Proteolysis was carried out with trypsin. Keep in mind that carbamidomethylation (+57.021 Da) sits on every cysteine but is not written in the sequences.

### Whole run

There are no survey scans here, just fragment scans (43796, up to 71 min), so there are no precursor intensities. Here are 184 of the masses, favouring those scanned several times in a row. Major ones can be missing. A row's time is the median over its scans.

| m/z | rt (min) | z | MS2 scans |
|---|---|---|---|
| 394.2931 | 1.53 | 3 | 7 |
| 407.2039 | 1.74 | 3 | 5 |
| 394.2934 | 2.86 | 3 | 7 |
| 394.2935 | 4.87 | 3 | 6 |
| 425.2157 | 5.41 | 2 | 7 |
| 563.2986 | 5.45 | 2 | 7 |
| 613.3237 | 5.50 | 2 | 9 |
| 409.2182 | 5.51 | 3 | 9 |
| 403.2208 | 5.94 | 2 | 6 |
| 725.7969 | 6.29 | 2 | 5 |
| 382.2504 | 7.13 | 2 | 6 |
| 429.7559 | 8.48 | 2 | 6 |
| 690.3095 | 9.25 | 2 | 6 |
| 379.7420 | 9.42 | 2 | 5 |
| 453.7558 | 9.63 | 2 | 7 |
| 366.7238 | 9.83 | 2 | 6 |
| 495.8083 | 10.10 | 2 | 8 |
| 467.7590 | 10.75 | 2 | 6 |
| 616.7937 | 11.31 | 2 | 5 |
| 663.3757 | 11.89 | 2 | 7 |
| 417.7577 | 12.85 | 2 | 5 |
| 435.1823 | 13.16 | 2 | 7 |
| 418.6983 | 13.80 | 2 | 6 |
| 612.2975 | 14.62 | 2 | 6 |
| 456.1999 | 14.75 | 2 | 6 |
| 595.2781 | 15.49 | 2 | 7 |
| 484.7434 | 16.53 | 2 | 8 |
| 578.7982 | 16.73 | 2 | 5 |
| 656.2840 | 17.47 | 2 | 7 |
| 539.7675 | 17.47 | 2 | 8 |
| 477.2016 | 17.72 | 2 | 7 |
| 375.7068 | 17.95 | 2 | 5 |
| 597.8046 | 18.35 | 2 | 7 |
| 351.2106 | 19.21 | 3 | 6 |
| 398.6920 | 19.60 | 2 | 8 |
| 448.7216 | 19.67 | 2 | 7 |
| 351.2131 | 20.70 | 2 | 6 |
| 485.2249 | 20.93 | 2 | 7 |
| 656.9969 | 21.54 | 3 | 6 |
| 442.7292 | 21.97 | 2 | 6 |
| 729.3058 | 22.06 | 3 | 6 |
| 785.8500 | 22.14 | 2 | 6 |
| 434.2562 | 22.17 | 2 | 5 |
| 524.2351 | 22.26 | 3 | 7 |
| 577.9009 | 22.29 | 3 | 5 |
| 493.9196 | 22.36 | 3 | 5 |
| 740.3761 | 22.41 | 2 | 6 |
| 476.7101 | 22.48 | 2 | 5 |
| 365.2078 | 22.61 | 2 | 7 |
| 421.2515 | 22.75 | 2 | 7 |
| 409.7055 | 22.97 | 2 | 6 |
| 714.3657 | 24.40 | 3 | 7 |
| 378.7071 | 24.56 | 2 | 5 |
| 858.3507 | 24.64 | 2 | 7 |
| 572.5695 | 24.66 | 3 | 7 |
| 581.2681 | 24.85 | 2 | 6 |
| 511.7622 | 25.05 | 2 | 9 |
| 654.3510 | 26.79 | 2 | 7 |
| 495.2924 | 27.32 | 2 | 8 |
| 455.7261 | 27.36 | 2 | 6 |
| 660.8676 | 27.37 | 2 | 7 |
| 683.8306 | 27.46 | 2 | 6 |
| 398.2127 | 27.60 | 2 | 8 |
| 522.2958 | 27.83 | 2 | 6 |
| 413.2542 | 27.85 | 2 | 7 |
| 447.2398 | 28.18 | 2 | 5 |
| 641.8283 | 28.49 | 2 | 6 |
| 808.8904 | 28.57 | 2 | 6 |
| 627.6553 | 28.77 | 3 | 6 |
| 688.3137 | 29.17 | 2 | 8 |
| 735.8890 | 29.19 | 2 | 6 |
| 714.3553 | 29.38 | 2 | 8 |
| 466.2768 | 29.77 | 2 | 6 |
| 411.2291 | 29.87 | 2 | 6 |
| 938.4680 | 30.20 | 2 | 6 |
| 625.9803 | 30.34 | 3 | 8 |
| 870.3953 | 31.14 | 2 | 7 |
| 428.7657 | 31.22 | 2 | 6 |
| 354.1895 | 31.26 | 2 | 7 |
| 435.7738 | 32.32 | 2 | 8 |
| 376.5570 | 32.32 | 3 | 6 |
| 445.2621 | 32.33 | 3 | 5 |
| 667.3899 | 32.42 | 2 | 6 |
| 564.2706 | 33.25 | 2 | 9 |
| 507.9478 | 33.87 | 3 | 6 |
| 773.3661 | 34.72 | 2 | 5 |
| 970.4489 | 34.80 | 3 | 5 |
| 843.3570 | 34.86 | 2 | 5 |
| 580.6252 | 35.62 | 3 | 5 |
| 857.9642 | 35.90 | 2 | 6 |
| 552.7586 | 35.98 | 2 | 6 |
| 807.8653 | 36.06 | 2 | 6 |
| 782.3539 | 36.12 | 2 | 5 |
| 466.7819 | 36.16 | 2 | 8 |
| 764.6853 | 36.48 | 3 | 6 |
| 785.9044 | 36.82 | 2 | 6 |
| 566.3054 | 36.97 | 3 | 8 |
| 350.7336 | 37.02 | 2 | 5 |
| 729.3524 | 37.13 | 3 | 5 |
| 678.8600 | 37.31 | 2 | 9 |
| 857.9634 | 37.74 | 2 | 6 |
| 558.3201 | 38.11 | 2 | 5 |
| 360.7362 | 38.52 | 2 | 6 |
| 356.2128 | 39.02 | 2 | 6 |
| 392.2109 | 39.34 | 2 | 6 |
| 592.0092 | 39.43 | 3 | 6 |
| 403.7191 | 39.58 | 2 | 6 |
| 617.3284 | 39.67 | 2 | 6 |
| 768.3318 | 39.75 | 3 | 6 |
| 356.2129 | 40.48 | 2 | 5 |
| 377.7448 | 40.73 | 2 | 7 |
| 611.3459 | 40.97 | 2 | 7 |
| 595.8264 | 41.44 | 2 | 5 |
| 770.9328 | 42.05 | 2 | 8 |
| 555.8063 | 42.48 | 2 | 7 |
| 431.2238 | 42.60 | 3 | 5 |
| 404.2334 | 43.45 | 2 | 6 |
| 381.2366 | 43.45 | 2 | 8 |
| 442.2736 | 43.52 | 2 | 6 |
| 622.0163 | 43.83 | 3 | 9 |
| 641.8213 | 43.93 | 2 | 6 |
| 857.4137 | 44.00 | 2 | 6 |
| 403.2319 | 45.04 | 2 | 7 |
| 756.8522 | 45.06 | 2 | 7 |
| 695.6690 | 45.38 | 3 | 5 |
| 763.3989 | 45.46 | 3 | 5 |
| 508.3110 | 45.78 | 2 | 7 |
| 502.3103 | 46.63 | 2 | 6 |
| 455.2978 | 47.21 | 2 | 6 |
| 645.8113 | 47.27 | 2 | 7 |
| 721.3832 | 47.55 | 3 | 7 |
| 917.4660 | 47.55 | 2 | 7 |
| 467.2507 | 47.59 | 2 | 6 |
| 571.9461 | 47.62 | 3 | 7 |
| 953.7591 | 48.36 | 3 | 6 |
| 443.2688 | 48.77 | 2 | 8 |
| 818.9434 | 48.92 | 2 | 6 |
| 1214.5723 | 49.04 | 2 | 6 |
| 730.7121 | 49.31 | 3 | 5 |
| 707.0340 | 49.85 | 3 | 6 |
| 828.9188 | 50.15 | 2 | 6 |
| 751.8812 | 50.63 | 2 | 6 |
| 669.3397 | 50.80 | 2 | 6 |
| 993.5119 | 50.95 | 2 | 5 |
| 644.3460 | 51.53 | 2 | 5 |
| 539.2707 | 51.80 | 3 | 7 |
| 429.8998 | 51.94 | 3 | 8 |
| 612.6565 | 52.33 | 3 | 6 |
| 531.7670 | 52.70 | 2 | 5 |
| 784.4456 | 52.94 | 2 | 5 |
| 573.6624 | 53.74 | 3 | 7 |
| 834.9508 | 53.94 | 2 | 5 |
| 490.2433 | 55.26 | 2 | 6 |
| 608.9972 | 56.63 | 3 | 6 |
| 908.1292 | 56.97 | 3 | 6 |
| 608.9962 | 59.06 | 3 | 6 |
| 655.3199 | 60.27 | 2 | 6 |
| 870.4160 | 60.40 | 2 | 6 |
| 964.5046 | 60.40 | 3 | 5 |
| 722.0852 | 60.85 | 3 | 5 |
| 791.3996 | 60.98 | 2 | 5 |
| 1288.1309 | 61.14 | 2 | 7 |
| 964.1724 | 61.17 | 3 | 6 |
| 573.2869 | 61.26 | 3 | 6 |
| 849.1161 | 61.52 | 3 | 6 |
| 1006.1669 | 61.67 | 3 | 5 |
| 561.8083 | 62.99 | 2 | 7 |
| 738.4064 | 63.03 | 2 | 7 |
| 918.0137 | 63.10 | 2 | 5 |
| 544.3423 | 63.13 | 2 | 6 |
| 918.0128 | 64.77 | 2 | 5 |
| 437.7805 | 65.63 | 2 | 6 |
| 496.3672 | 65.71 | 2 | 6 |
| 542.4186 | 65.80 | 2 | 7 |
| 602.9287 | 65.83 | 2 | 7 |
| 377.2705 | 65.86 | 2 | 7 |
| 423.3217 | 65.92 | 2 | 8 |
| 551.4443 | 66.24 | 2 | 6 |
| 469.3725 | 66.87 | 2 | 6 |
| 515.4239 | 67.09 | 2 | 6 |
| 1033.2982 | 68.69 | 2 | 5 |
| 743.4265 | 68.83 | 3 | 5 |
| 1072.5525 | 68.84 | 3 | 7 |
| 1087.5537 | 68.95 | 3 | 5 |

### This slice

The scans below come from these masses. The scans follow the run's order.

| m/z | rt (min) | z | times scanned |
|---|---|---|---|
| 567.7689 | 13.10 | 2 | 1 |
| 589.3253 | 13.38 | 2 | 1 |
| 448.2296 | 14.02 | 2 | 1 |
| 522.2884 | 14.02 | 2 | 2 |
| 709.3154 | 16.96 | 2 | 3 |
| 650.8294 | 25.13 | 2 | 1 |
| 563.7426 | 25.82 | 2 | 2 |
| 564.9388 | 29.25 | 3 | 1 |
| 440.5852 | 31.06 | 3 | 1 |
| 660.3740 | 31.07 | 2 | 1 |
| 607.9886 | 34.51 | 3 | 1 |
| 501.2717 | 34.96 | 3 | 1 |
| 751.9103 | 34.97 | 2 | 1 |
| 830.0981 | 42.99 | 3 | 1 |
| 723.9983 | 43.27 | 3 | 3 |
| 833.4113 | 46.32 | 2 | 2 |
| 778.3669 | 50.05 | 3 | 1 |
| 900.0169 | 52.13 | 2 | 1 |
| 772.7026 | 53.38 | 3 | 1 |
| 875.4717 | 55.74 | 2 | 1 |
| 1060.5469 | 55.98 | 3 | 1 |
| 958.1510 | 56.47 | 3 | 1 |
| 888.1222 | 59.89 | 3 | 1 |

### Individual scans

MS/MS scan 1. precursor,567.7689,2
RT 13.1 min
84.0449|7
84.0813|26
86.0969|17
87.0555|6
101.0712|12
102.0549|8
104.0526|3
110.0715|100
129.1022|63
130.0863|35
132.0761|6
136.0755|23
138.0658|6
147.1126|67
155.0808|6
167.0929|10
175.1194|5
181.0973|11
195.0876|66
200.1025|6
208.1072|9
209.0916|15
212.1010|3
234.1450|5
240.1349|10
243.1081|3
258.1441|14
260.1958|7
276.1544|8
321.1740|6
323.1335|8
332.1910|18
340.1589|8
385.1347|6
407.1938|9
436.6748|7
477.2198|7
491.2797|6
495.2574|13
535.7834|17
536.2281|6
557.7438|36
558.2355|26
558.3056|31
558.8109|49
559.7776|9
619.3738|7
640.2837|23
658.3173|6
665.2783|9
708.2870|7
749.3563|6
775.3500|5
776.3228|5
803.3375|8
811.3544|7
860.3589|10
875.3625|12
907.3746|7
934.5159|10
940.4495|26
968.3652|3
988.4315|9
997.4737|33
Candidate: HGPNAYYGQK
P(correct): 99%
Peak assignments: 147.1126 (y1), 332.1910 (y3), 495.2574 (y4), 658.3173 (y5), 940.4495 (y8), 997.4737 (y9), 195.0876 (b2), 477.2198 (b5), 640.2837 (b6), 803.3375 (b7), 860.3589 (b8), 988.4315 (b9), 129.1022 (y1-H2O), 130.0863 (y1-NH3), 258.1441 (y2-NH3), 167.0929 (a2), 775.3500 (a7), 155.0808 (GP internal), 212.1010 (PN internal), 340.1589 (GPNA internal), 84.0449 (Imm-Q-NH3), 84.0813 (Imm-K-NH3), 87.0555 (Imm-N), 101.0712 (Imm-Q), 110.0715 (Imm-H), 136.0755 (Imm-Y)

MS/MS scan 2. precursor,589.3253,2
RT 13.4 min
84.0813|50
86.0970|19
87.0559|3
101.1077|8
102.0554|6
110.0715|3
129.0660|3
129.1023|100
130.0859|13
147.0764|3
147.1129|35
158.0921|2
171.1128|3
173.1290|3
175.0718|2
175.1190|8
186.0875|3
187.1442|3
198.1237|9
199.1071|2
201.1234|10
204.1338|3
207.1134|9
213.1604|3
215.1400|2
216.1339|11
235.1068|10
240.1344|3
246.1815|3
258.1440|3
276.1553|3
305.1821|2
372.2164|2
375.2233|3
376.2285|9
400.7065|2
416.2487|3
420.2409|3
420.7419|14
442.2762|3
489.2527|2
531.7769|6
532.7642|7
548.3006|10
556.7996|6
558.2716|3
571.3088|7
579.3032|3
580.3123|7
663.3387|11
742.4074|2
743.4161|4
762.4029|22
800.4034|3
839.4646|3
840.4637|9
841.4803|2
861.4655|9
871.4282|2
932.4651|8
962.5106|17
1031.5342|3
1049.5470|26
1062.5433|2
Candidate: KSTVVDSTNVK
P(correct): 99%
Peak assignments: 147.1129 (y1), 246.1815 (y2), 548.3006 (y5), 663.3387 (y6), 762.4029 (y7), 861.4655 (y8), 962.5106 (y9), 1049.5470 (y10), 216.1339 (b2), 416.2487 (b4), 932.4651 (b9), 1031.5342 (b10), 129.1023 (y1-H2O), 130.0859 (y1-NH3), 198.1237 (b2-H2O), 199.1071 (b2-NH3), 800.4034 (b8-H2O), 400.7065 (b8-H2O++), 101.1077 (a1), 580.3123 (p-H2O++), 84.0813 (Imm-K-NH3), 87.0559 (Imm-N)

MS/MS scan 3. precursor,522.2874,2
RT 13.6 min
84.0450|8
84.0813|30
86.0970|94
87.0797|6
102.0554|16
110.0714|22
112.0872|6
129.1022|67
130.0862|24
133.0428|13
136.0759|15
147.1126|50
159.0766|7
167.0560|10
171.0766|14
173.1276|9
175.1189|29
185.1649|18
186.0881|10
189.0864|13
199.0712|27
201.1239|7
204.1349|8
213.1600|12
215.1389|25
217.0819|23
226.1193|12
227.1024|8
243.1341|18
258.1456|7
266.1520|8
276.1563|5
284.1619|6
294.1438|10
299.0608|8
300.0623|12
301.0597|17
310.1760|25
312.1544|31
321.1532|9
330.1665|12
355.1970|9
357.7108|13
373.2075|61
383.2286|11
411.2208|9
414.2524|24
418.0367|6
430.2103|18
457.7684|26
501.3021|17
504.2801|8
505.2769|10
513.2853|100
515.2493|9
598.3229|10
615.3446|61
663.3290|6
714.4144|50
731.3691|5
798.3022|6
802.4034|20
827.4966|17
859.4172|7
Candidate: ESLVNKPEK
P(correct): 90%
Peak assignments: 147.1126 (y1), 276.1563 (y2), 373.2075 (y3), 501.3021 (y4), 615.3446 (y5), 714.4144 (y6), 357.7108 (y6++), 827.4966 (y7), 414.2524 (y7++), 457.7684 (y8++), 217.0819 (b2), 330.1665 (b3), 129.1022 (y1-H2O), 130.0862 (y1-NH3), 258.1456 (y2-H2O), 355.1970 (y3-H2O), 598.3229 (y5-NH3), 199.0712 (b2-H2O), 312.1544 (b3-H2O), 411.2208 (b4-H2O), 102.0554 (a1), 189.0864 (a2), 513.2853 (p-H2O++), 173.1276 (SL-CO internal), 185.1649 (LV-CO internal), 201.1239 (SL internal), 213.1600 (LV internal), 227.1024 (PE internal), 84.0450 (Imm-E-H2O), 84.0813 (Imm-K-NH3), 86.0970 (Imm-L/I)

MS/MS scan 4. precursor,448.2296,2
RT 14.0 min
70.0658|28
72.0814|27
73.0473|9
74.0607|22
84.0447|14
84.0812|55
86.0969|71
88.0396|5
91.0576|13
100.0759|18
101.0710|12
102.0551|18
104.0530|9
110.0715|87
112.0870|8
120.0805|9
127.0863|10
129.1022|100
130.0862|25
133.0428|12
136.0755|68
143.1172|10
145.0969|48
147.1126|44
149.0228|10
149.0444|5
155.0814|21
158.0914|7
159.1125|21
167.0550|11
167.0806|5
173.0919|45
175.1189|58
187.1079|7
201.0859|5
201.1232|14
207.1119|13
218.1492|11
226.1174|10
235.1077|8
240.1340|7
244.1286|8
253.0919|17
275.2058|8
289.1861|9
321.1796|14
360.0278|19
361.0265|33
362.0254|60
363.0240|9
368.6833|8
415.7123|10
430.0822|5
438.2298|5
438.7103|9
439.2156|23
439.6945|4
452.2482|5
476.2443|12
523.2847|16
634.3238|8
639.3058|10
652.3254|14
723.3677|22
Candidate: ATAEAYAAK
P(correct): 99%
Peak assignments: 147.1126 (y1), 218.1492 (y2), 289.1861 (y3), 452.2482 (y4), 523.2847 (y5), 652.3254 (y6), 723.3677 (y7), 173.0919 (b2), 244.1286 (b3), 129.1022 (y1-H2O), 130.0862 (y1-NH3), 201.1232 (y2-NH3), 634.3238 (y6-H2O), 155.0814 (b2-H2O), 226.1174 (b3-H2O), 145.0969 (a2), 74.0607 (Imm-T), 84.0447 (Imm-E-H2O), 84.0812 (Imm-K-NH3), 102.0551 (Imm-E), 136.0755 (Imm-Y)

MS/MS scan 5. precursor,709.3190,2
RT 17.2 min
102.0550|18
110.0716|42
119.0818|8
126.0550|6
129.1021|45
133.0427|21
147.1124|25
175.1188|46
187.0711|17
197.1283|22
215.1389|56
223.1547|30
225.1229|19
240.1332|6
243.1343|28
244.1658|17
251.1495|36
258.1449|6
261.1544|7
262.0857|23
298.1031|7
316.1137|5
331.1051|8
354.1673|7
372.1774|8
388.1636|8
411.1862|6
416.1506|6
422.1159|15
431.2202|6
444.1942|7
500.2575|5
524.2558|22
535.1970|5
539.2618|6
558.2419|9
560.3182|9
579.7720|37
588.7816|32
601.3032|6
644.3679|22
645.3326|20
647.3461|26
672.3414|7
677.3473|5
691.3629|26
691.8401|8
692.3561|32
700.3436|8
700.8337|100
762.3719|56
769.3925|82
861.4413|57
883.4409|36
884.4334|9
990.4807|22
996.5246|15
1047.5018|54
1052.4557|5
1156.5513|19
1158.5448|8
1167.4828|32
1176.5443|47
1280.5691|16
Candidate: TCCLNPATSTHR
P(correct): 99%
Peak assignments: 175.1188 (y1), 500.2575 (y4), 601.3032 (y5), 672.3414 (y6), 769.3925 (y7), 883.4409 (y8), 996.5246 (y9), 1156.5513 (y10), 262.0857 (b2), 422.1159 (b3), 535.1970 (b4), 388.1636 (CLN internal), 110.0716 (Imm-H), 133.0427 (Imm-C(cam))

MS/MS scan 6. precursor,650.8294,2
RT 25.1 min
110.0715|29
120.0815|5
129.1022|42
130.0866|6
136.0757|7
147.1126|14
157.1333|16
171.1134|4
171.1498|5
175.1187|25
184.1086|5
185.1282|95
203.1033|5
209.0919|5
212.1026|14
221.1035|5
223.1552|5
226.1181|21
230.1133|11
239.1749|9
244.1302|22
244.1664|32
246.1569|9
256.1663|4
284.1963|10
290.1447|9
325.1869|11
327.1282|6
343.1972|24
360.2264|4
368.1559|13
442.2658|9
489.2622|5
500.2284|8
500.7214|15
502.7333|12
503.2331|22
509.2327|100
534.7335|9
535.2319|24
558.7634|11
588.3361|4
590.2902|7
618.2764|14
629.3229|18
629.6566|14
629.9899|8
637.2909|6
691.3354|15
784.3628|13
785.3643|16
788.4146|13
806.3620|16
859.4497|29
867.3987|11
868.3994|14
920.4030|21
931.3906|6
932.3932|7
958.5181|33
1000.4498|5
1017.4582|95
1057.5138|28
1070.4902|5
Candidate: IAVPNDTTNEAR
P(correct): 99%
Peak assignments: 175.1187 (y1), 246.1569 (y2), 590.2902 (y5), 691.3354 (y6), 806.3620 (y7), 920.4030 (y8), 1017.4582 (y9), 509.2327 (y9++), 558.7634 (y10++), 185.1282 (b2), 284.1963 (b3), 500.2284 (y9-H2O++), 500.7214 (y9-NH3++), 157.1333 (a2), 171.1134 (AV internal), 184.1086 (PN-CO internal), 203.1033 (TT internal), 212.1026 (PN internal), 327.1282 (PND internal)

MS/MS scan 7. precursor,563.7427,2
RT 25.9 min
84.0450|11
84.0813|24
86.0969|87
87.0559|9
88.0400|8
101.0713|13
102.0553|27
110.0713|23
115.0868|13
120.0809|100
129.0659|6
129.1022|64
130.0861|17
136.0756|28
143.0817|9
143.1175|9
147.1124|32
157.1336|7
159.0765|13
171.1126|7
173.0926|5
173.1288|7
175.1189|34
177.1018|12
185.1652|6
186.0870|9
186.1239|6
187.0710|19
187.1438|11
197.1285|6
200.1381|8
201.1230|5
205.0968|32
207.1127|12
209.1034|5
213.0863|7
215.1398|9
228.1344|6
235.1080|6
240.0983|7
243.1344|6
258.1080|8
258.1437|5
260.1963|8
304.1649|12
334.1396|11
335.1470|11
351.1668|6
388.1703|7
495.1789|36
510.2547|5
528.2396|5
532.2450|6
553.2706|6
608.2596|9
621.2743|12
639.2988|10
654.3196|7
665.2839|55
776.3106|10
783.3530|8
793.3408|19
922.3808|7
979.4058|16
Candidate: FGEQGICCR
P(correct): 99%
Peak assignments: 175.1189 (y1), 335.1470 (y2), 495.1789 (y3), 608.2596 (y4), 665.2839 (y5), 793.3408 (y6), 922.3808 (y7), 979.4058 (y8), 205.0968 (b2), 334.1396 (b3), 776.3106 (y6-NH3), 177.1018 (a2), 143.1175 (GI-CO internal), 159.0765 (GE-CO internal), 171.1126 (GI internal), 186.0870 (QG internal), 187.0710 (GE internal), 240.0983 (EQ-H2O internal), 258.1080 (EQ internal), 84.0450 (Imm-E-H2O), 86.0969 (Imm-L/I), 101.0713 (Imm-Q), 102.0553 (Imm-E), 120.0809 (Imm-F)

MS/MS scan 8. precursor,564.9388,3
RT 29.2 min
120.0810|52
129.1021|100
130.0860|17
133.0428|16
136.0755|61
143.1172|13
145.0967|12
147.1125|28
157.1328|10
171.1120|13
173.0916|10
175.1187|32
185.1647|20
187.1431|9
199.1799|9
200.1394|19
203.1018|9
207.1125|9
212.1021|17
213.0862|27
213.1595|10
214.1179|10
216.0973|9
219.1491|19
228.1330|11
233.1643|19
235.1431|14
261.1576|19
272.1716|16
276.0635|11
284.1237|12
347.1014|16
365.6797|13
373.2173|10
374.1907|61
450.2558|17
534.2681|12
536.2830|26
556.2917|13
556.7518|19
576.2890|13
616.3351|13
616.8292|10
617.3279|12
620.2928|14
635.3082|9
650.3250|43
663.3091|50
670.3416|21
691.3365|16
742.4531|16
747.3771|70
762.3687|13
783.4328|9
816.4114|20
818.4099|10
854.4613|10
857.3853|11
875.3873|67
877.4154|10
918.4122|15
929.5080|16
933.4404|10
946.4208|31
Candidate: TREFEPDAPNYTPR
P(correct): 99%
Peak assignments: 175.1187 (y1), 272.1716 (y2), 373.2173 (y3), 536.2830 (y4), 650.3250 (y5), 747.3771 (y6), 374.1907 (y6++), 818.4099 (y7), 933.4404 (y8), 534.2681 (b4), 663.3091 (b5), 875.3873 (b7), 946.4208 (b8), 365.6797 (y6-NH3++), 857.3853 (b7-H2O), 212.1021 (PN internal), 213.0862 (PD internal), 284.1237 (PDA internal), 120.0810 (Imm-F), 136.0755 (Imm-Y)

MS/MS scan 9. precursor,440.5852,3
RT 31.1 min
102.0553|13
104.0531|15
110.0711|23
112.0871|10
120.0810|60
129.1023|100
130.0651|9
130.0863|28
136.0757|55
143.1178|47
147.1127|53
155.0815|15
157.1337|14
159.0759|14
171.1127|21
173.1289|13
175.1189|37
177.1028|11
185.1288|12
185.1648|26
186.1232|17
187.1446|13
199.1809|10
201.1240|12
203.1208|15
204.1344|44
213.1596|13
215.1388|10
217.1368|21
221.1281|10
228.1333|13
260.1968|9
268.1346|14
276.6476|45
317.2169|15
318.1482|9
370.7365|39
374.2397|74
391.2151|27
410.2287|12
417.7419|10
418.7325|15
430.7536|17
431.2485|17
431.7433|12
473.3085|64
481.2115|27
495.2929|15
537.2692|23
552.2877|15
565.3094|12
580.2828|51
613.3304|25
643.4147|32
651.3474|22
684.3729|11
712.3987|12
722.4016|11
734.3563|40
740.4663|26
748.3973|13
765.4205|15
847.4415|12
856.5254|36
Candidate: AGTHNVPGIVGLGK
P(correct): 99%
Peak assignments: 147.1127 (y1), 204.1344 (y2), 317.2169 (y3), 374.2397 (y4), 473.3085 (y5), 643.4147 (y7), 740.4663 (y8), 370.7365 (y8++), 481.2115 (b5), 580.2828 (b6), 734.3563 (b8), 847.4415 (b9), 129.1023 (y1-H2O), 130.0863 (y1-NH3), 186.1232 (y2-H2O), 552.2877 (a6), 228.1333 (GLG internal), 110.0711 (Imm-H)

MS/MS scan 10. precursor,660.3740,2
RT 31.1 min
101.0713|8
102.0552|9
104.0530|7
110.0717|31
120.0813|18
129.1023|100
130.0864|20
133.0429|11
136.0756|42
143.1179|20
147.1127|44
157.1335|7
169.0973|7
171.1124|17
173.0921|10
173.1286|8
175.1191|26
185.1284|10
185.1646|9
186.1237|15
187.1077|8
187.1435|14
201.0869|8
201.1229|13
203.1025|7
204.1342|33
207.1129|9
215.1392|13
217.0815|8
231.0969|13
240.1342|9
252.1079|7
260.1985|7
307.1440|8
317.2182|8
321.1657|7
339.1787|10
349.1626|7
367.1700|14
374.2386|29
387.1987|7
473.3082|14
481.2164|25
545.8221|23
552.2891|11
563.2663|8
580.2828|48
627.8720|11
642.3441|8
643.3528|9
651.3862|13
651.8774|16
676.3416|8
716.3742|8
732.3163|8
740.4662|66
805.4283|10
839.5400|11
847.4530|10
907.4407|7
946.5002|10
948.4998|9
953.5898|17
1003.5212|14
The same neutral mass as scan 9, at another charge and at about the same time. Shared peaks include that scan's b6, b9, y1, y2, y3, y4, y5 and y8.
Candidate: AGTHNVPGIVGLGK
P(correct): 99%
Peak assignments: 147.1127 (y1), 204.1342 (y2), 317.2182 (y3), 374.2386 (y4), 473.3082 (y5), 740.4662 (y8), 839.5400 (y9), 953.5898 (y10), 545.8221 (y11++), 367.1700 (b4), 481.2164 (b5), 580.2828 (b6), 847.4530 (b9), 946.5002 (b10), 1003.5212 (b11), 129.1023 (y1-H2O), 130.0864 (y1-NH3), 186.1237 (y2-H2O), 187.1077 (y2-NH3), 349.1626 (b4-H2O), 563.2663 (b6-NH3), 101.0713 (a2), 339.1787 (a4), 552.2891 (a6), 143.1179 (GI-CO internal), 171.1124 (GI internal), 252.1079 (HN internal), 110.0717 (Imm-H)

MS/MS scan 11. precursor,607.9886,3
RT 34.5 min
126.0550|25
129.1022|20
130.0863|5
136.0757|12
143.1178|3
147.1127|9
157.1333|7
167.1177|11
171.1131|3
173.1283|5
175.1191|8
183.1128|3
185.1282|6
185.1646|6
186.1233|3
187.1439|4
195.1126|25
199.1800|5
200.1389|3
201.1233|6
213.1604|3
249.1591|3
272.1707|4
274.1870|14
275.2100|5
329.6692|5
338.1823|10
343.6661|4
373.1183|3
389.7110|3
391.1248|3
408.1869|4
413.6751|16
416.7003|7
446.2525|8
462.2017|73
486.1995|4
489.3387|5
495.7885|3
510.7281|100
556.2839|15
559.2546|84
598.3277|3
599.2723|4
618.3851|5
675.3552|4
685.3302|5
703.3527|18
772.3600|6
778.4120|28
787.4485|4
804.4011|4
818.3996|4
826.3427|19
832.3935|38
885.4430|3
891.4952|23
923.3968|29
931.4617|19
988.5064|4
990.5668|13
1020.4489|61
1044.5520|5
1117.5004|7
Candidate: VRGENFEVLCETIKK
P(correct): 99%
Peak assignments: 147.1127 (y1), 275.2100 (y2), 489.3387 (y4), 618.3851 (y5), 778.4120 (y6), 389.7110 (y6++), 891.4952 (y7), 446.2525 (y7++), 990.5668 (y8), 495.7885 (y8++), 556.2839 (b5), 703.3527 (b6), 832.3935 (b7), 416.7003 (b7++), 931.4617 (b8), 1044.5520 (b9), 129.1022 (y1-H2O), 130.0863 (y1-NH3), 343.6661 (b6-NH3++), 408.1869 (b7-NH3++), 675.3552 (a6), 804.4011 (a7)

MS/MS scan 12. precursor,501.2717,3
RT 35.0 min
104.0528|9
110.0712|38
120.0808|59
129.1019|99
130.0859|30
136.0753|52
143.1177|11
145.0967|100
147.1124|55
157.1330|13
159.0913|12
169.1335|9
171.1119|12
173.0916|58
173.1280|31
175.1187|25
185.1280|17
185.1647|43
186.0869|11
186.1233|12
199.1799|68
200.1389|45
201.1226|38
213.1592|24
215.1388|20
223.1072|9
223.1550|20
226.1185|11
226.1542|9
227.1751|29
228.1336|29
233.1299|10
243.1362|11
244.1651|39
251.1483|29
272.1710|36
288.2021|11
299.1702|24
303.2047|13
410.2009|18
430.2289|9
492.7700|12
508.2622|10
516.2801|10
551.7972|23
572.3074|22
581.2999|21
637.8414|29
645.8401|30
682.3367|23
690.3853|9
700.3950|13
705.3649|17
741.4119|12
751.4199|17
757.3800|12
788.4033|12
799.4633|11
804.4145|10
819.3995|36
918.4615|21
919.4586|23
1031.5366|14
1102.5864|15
Candidate: TANIALVHYTDGVK
P(correct): 99%
Peak assignments: 147.1124 (y1), 303.2047 (y3), 682.3367 (y6), 819.3995 (y7), 410.2009 (y7++), 918.4615 (y8), 1031.5366 (y9), 516.2801 (y9++), 1102.5864 (y10), 551.7972 (y10++), 173.0916 (b2), 129.1019 (y1-H2O), 130.0859 (y1-NH3), 145.0967 (a2), 299.1702 (ANI internal), 110.0712 (Imm-H), 136.0753 (Imm-Y), 919.4586 (y8 13C)

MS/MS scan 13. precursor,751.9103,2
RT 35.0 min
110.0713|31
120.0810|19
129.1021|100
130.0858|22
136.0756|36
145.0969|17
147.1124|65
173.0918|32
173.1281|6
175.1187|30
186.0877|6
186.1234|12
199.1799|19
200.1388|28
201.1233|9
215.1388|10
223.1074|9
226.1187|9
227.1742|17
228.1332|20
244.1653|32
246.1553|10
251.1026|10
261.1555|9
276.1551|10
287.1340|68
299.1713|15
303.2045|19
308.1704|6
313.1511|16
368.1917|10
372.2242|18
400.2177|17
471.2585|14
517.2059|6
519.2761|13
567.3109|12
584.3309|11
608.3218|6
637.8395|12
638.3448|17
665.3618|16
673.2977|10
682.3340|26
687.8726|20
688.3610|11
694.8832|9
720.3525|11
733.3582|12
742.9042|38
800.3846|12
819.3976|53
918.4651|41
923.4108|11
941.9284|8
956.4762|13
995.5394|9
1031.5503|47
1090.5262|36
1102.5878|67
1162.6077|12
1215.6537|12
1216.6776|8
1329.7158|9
Candidate: TANIALVHYTDGVK via the M+1 peak
P(correct): 99%
Peak assignments: 147.1124 (y1), 303.2045 (y3), 519.2761 (y5), 682.3340 (y6), 819.3976 (y7), 918.4651 (y8), 1031.5503 (y9), 1102.5878 (y10), 1329.7158 (y12), 665.3618 (y12++), 173.0918 (b2), 287.1340 (b3), 400.2177 (b4), 471.2585 (b5), 129.1021 (y1-H2O), 130.0858 (y1-NH3), 567.3109 (b6-NH3), 145.0969 (a2), 372.2242 (a4), 186.0877 (AN internal), 200.1388 (NI-CO internal), 228.1332 (NI internal), 299.1713 (ANI internal), 517.2059 (HYTD internal), 110.0713 (Imm-H), 136.0756 (Imm-Y)

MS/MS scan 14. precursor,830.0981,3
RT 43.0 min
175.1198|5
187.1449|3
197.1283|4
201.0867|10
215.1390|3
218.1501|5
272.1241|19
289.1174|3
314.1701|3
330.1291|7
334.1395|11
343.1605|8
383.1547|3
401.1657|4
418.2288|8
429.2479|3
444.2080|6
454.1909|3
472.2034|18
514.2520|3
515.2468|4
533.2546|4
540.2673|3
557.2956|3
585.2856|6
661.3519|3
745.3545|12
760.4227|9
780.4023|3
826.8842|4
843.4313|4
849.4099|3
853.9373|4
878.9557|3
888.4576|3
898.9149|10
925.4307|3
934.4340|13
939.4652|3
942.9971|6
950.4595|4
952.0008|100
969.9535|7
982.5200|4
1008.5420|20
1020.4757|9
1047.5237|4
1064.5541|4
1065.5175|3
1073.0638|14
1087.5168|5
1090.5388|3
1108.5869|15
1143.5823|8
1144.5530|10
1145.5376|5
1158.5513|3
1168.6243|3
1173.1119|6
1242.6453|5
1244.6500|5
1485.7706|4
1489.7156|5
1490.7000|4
Candidate: AAEAEIPVFTVDRNVDVKDAEAK via the M+1 peak
P(correct): 99%
Peak assignments: 218.1501 (y2), 418.2288 (y4), 533.2546 (y5), 661.3519 (y6), 760.4227 (y7), 1244.6500 (y11), 780.4023 (y14++), 853.9373 (y15++), 952.0008 (y17++), 1008.5420 (y18++), 1073.0638 (y19++), 1108.5869 (y20++), 1173.1119 (y21++), 272.1241 (b3), 343.1605 (b4), 472.2034 (b5), 585.2856 (b6), 515.2468 (y5-H2O), 942.9971 (y17-H2O++), 1064.5541 (y19-NH3++), 454.1909 (b5-H2O), 444.2080 (a5), 557.2956 (a6), 197.1283 (PV internal), 201.0867 (AE internal), 314.1701 (AEI internal), 330.1291 (EAE internal), 401.1657 (AEAE internal)

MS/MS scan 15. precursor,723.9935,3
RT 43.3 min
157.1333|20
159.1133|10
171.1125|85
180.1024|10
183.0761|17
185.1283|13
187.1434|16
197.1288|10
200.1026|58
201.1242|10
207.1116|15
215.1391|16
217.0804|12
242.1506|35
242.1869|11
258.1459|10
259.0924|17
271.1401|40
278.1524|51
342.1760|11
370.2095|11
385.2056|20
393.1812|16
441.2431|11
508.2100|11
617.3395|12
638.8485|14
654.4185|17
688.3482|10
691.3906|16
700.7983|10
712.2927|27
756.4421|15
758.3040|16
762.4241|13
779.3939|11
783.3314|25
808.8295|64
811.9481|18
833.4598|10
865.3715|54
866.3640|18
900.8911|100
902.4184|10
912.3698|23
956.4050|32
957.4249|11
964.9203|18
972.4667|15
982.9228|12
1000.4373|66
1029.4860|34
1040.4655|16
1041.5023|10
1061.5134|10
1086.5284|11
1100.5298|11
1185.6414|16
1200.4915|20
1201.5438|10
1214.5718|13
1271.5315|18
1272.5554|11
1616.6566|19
Candidate: AVAQAITDEACKEAGFDDMK
P(correct): 90%
Peak assignments: 278.1524 (y2), 393.1812 (y3), 508.2100 (y4), 712.2927 (y6), 783.3314 (y7), 912.3698 (y8), 1040.4655 (y9), 1200.4915 (y10), 1271.5315 (y11), 700.7983 (y12++), 758.3040 (y13++), 1616.6566 (y14), 808.8295 (y14++), 865.3715 (y15++), 900.8911 (y16++), 964.9203 (y17++), 1000.4373 (y18++), 171.1125 (b2), 242.1506 (b3), 370.2095 (b4), 441.2431 (b5), 956.4050 (y17-NH3++), 157.1333 (AI-CO internal), 185.1283 (AI internal), 187.1434 (IT-CO internal), 197.1288 (IT-H2O internal), 200.1026 (AQ internal), 215.1391 (IT internal), 217.0804 (TD internal), 258.1459 (KE internal), 271.1401 (AQA internal)

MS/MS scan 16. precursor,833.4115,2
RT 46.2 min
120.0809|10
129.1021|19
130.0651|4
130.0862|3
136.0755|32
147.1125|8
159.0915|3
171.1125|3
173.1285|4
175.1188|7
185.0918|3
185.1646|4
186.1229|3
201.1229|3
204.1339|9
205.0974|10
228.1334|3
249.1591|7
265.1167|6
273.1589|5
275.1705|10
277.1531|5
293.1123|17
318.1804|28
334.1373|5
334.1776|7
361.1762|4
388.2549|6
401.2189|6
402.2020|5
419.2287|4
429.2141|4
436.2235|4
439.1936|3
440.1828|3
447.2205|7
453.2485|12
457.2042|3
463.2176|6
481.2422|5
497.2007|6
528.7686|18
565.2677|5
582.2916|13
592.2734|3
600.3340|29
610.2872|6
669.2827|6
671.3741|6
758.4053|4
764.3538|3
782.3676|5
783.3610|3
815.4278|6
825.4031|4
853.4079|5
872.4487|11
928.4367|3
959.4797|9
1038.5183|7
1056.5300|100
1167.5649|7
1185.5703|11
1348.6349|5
Candidate: FGLYEPSGGSAPDIAGK
P(correct): 99%
Peak assignments: 147.1125 (y1), 204.1339 (y2), 275.1705 (y3), 388.2549 (y4), 600.3340 (y6), 671.3741 (y7), 758.4053 (y8), 815.4278 (y9), 872.4487 (y10), 959.4797 (y11), 1056.5300 (y12), 528.7686 (y12++), 1185.5703 (y13), 1348.6349 (y14), 205.0974 (b2), 318.1804 (b3), 481.2422 (b4), 610.2872 (b5), 129.1021 (y1-H2O), 130.0862 (y1-NH3), 186.1229 (y2-H2O), 1038.5183 (y12-H2O), 1167.5649 (y13-H2O), 592.2734 (b5-H2O), 453.2485 (a4), 582.2916 (a5), 171.1125 (GL internal), 185.0918 (PS internal), 249.1591 (LY-CO internal), 265.1167 (YE-CO internal), 277.1531 (LY internal), 293.1123 (YE internal), 334.1776 (GLY internal), 457.2042 (PSGGSA internal), 463.2176 (GLYE internal), 120.0809 (Imm-F), 136.0755 (Imm-Y)

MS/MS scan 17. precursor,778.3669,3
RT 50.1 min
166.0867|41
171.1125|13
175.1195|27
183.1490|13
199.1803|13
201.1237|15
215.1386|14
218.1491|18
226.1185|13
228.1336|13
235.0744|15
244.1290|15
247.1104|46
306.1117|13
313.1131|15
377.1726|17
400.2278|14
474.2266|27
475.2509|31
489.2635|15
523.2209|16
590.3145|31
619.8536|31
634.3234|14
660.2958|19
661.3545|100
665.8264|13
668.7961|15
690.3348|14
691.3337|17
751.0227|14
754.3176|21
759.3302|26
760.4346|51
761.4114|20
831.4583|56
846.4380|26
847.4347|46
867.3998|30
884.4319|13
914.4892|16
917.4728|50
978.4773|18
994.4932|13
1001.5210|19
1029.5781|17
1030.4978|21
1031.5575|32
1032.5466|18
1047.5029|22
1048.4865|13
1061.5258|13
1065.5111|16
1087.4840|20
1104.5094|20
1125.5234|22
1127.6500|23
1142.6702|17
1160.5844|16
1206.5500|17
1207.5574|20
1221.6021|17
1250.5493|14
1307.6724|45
Candidate: QYDIHNLYGYSM[Oxidation]AVATAEAAK via the M+1 peak
P(correct): 98%
Peak assignments: 218.1491 (y2), 489.2635 (y5), 590.3145 (y6), 661.3545 (y7), 760.4346 (y8), 831.4583 (y9), 978.4773 (y10), 1065.5111 (y11), 884.4319 (b7), 1047.5029 (b8), 1104.5094 (b9), 201.1237 (y2-NH3), 914.4892 (y10-CH4SO), 1001.5210 (y11-CH4SO), 1048.4865 (y11-NH3), 754.3176 (b6-NH3), 377.1726 (b6-H2O++), 867.3998 (b7-NH3), 1087.4840 (b9-NH3), 1250.5493 (b10-NH3), 668.7961 (b11-H2O++), 226.1185 (ATA-H2O internal), 244.1290 (ATA internal), 306.1117 (SM[Oxidation]A internal)

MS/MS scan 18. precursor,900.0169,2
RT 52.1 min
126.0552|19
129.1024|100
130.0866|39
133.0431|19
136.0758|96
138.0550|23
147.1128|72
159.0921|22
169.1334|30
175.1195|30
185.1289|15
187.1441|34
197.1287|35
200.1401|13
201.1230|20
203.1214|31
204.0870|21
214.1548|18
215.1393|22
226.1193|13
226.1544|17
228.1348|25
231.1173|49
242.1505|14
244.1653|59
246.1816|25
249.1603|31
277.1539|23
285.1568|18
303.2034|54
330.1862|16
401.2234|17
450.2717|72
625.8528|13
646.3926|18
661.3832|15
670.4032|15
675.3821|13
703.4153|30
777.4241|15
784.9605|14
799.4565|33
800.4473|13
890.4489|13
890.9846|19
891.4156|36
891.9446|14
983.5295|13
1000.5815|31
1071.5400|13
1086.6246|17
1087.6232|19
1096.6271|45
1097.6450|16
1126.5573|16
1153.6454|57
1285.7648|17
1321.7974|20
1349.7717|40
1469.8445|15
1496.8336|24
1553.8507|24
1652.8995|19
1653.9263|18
Candidate: VMVALREPSLGPVFGVK
P(correct): 99%
Peak assignments: 147.1128 (y1), 246.1816 (y2), 303.2034 (y3), 450.2717 (y4), 646.3926 (y6), 703.4153 (y7), 1000.5815 (y10), 1469.8445 (y14), 784.9605 (y15++), 231.1173 (b2), 330.1862 (b3), 401.2234 (b4), 670.4032 (b6), 799.4565 (b7), 983.5295 (b9), 1096.6271 (b10), 1153.6454 (b11), 625.8528 (b12++), 1349.7717 (b13), 675.3821 (b13++), 1496.8336 (b14), 1553.8507 (b15), 777.4241 (b15++), 1652.8995 (b16), 129.1024 (y1-H2O), 130.0866 (y1-NH3), 203.1214 (a2), 169.1334 (PV-CO internal), 185.1289 (AL internal), 197.1287 (PV internal), 201.1230 (SL internal)

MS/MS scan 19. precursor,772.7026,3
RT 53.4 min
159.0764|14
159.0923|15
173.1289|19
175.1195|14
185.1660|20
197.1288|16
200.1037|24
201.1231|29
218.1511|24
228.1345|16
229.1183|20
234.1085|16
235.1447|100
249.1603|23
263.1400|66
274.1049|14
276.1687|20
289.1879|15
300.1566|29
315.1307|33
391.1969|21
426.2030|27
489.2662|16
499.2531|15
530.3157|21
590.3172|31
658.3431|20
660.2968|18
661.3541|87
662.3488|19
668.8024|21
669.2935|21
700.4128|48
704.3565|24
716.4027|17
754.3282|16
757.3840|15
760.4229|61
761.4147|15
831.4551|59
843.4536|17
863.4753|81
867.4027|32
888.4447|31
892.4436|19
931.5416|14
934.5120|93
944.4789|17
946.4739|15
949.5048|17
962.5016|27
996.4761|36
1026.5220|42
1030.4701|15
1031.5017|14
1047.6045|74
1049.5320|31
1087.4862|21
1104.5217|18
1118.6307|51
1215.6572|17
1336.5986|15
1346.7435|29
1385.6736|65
Candidate: QYDIHNLYGYSMAVATAEAAK
P(correct): 99%
Peak assignments: 218.1511 (y2), 289.1879 (y3), 489.2662 (y5), 590.3172 (y6), 661.3541 (y7), 760.4229 (y8), 831.4551 (y9), 962.5016 (y10), 1049.5320 (y11), 1104.5217 (b9), 201.1231 (y2-NH3), 946.4739 (y18-H2O++), 867.4027 (b7-NH3), 1030.4701 (b8-NH3), 1087.4862 (b9-NH3), 1336.5986 (b11-H2O), 668.8024 (b11-H2O++), 669.2935 (b11-NH3++), 391.1969 (NLY internal)
Probable second peptide in the scan: AQDLALAYGLGIGGAR (2+), giving 175.1195 (y1), 200.1037 (b2), 315.1307 (b3), 499.2531 (b5), 700.4128 (y8), 863.4753 (y9), 934.5120 (y10), 1047.6045 (y11), 1118.6307 (y12), 1346.7435 (y14)

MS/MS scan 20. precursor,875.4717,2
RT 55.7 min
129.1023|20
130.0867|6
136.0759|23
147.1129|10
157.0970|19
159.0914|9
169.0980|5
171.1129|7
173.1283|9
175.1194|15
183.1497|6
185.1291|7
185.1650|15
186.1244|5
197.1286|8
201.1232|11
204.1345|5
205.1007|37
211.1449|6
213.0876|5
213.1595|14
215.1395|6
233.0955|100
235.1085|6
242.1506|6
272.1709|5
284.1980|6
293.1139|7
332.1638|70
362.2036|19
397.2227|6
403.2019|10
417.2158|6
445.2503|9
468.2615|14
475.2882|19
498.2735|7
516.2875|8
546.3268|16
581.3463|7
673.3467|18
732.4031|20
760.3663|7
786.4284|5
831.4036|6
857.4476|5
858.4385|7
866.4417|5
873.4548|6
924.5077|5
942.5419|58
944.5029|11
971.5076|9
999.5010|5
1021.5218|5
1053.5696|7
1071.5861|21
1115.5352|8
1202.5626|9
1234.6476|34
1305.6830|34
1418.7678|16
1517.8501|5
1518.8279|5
Candidate: TMVIAYEPIWAIGTGK
P(correct): 90%
Peak assignments: 147.1129 (y1), 204.1345 (y2), 362.2036 (y4), 475.2882 (y5), 546.3268 (y6), 732.4031 (y7), 942.5419 (y9), 1071.5861 (y10), 1234.6476 (y11), 1305.6830 (y12), 1418.7678 (y13), 1517.8501 (y14), 233.0955 (b2), 332.1638 (b3), 445.2503 (b4), 516.2875 (b5), 129.1023 (y1-H2O), 130.0867 (y1-NH3), 186.1244 (y2-H2O), 1053.5696 (y10-H2O), 498.2735 (b5-H2O), 205.1007 (a2), 171.1129 (IG internal), 183.1497 (PI-CO internal), 185.1291 (IA internal), 185.1650 (VI-CO internal), 211.1449 (PI internal), 213.1595 (VI internal), 235.1085 (AY internal), 242.1506 (AIG internal), 284.1980 (VIA internal), 293.1139 (YE internal), 397.2227 (PIW internal), 468.2615 (PIWA internal), 581.3463 (PIWAI internal), 136.0759 (Imm-Y), 159.0914 (Imm-W)

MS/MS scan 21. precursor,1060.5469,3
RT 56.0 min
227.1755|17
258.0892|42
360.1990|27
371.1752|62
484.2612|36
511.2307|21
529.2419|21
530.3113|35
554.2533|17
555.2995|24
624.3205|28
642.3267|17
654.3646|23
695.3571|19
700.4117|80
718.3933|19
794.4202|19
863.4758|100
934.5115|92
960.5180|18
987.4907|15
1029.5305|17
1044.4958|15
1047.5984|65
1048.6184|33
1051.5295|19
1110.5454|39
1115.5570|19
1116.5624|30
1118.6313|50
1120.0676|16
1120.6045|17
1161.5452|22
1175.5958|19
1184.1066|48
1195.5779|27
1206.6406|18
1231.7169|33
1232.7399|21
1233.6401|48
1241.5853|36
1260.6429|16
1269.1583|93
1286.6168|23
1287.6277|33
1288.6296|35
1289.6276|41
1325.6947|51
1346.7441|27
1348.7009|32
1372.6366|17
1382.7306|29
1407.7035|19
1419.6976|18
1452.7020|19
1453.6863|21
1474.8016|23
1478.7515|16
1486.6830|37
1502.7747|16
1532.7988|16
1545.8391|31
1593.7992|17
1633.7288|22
Candidate: GTPCLIAVEQDYTGKAQDLALAYGLGIGGAR via the M+1 peak
P(correct): 99%
Peak assignments: 360.1990 (y4), 530.3113 (y6), 700.4117 (y8), 863.4758 (y9), 934.5115 (y10), 1047.5984 (y11), 1118.6313 (y12), 1231.7169 (y13), 1346.7441 (y14), 1474.8016 (y15), 1545.8391 (y16), 1184.1066 (y23++), 1233.6401 (y24++), 1269.1583 (y25++), 1325.6947 (y26++), 529.2419 (b5), 642.3267 (b6), 1502.7747 (b30++), 1175.5958 (y23-NH3++), 1260.6429 (y25-NH3++), 511.2307 (b5-H2O), 624.3205 (b6-H2O), 695.3571 (b7-H2O), 794.4202 (b8-H2O), 1051.5295 (b10-H2O), 227.1755 (LI internal), 258.0892 (PC internal), 371.1752 (PCL internal), 484.2612 (PCLI internal), 555.2995 (PCLIA internal), 654.3646 (PCLIAV internal)

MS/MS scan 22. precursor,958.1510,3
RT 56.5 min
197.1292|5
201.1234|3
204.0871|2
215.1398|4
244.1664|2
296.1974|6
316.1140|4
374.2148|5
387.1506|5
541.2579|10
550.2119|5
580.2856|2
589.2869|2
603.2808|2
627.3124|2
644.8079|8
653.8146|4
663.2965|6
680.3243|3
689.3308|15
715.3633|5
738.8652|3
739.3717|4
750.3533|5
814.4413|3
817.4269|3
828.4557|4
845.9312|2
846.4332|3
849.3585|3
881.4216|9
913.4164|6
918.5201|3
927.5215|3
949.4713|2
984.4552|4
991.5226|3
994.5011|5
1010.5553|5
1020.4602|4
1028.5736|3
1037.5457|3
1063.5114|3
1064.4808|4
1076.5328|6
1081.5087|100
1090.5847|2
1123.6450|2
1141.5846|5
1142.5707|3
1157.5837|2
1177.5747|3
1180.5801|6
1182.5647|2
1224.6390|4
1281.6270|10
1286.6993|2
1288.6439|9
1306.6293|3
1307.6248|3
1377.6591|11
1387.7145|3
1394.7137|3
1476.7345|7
Candidate: DAEAYLGEKVTEAVITVPAYFNDAQR via the M+2 peak
P(correct): 99%
Peak assignments: 374.2148 (y3), 603.2808 (y5), 750.3533 (y6), 913.4164 (y7), 984.4552 (y8), 1081.5087 (y9), 541.2579 (y9++), 1180.5801 (y10), 1281.6270 (y11), 1394.7137 (y12), 316.1140 (b3), 387.1506 (b4), 550.2119 (b5), 663.2965 (b6), 849.3585 (b8), 1076.5328 (b10), 1177.5747 (b11), 589.2869 (b11++), 1306.6293 (b12), 653.8146 (b12++), 1377.6591 (b13), 689.3308 (b13++), 1476.7345 (b14), 738.8652 (b14++), 845.9312 (b16++), 1063.5114 (y9-H2O), 1064.4808 (y9-NH3), 580.2856 (b11-H2O++), 644.8079 (b12-H2O++), 680.3243 (b13-H2O++), 197.1292 (VP internal), 201.1234 (VT internal), 215.1398 (IT internal), 739.3717 (b14++ 13C), 846.4332 (b16++ 13C), 1307.6248 (b12 13C)

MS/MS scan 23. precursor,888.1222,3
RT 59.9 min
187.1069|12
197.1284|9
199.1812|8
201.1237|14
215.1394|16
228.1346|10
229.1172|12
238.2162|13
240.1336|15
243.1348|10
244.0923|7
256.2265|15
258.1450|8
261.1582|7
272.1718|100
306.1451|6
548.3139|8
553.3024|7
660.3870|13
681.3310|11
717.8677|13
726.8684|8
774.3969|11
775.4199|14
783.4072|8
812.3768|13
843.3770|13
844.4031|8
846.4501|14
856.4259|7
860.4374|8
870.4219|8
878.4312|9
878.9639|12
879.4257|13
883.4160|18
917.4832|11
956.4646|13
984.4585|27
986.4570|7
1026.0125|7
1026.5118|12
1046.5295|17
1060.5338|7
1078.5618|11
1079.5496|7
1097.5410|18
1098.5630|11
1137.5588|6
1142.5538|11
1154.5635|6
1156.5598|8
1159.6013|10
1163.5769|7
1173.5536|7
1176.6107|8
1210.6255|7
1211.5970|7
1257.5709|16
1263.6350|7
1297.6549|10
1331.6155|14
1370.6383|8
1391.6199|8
Candidate: IRPGEPLSVESAESLITAMFFDPR
P(correct): 90%
Peak assignments: 272.1718 (y2), 681.3310 (y5), 812.3768 (y6), 883.4160 (y7), 984.4585 (y8), 1097.5410 (y9), 1210.6255 (y10), 1297.6549 (y11), 553.3024 (b5), 726.8684 (b14++), 783.4072 (b15++), 1079.5496 (y9-H2O), 1046.5295 (y19-H2O++), 717.8677 (b14-H2O++), 774.3969 (b15-H2O++), 917.4832 (b18-NH3++)

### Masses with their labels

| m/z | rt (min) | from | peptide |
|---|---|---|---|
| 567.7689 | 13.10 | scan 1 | HGPNAYYGQK |
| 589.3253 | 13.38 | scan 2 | KSTVVDSTNVK |
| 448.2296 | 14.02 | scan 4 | ATAEAYAAK |
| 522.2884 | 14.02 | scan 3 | ESLVNKPEK |
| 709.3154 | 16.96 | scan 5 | TCCLNPATSTHR |
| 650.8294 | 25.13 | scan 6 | IAVPNDTTNEAR |
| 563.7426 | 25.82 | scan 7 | FGEQGICCR |
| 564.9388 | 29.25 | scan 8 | TREFEPDAPNYTPR |
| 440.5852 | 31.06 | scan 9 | AGTHNVPGIVGLGK |
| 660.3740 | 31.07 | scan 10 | AGTHNVPGIVGLGK |
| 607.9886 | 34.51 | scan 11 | VRGENFEVLCETIKK |
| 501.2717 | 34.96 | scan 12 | TANIALVHYTDGVK |
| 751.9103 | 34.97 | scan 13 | TANIALVHYTDGVK via the M+1 peak |
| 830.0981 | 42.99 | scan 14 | AAEAEIPVFTVDRNVDVKDAEAK via the M+1 peak |
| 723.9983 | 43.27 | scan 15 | AVAQAITDEACKEAGFDDMK |
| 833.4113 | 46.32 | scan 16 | FGLYEPSGGSAPDIAGK |
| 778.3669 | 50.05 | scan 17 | QYDIHNLYGYSM[Oxidation]AVATAEAAK via the M+1 peak |
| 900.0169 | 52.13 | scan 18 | VMVALREPSLGPVFGVK |
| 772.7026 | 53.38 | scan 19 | QYDIHNLYGYSMAVATAEAAK |
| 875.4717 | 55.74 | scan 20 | TMVIAYEPIWAIGTGK |
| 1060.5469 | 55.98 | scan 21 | GTPCLIAVEQDYTGKAQDLALAYGLGIGGAR via the M+1 peak |
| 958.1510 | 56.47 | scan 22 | DAEAYLGEKVTEAVITVPAYFNDAQR via the M+2 peak |
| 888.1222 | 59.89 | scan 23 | IRPGEPLSVESAESLITAMFFDPR |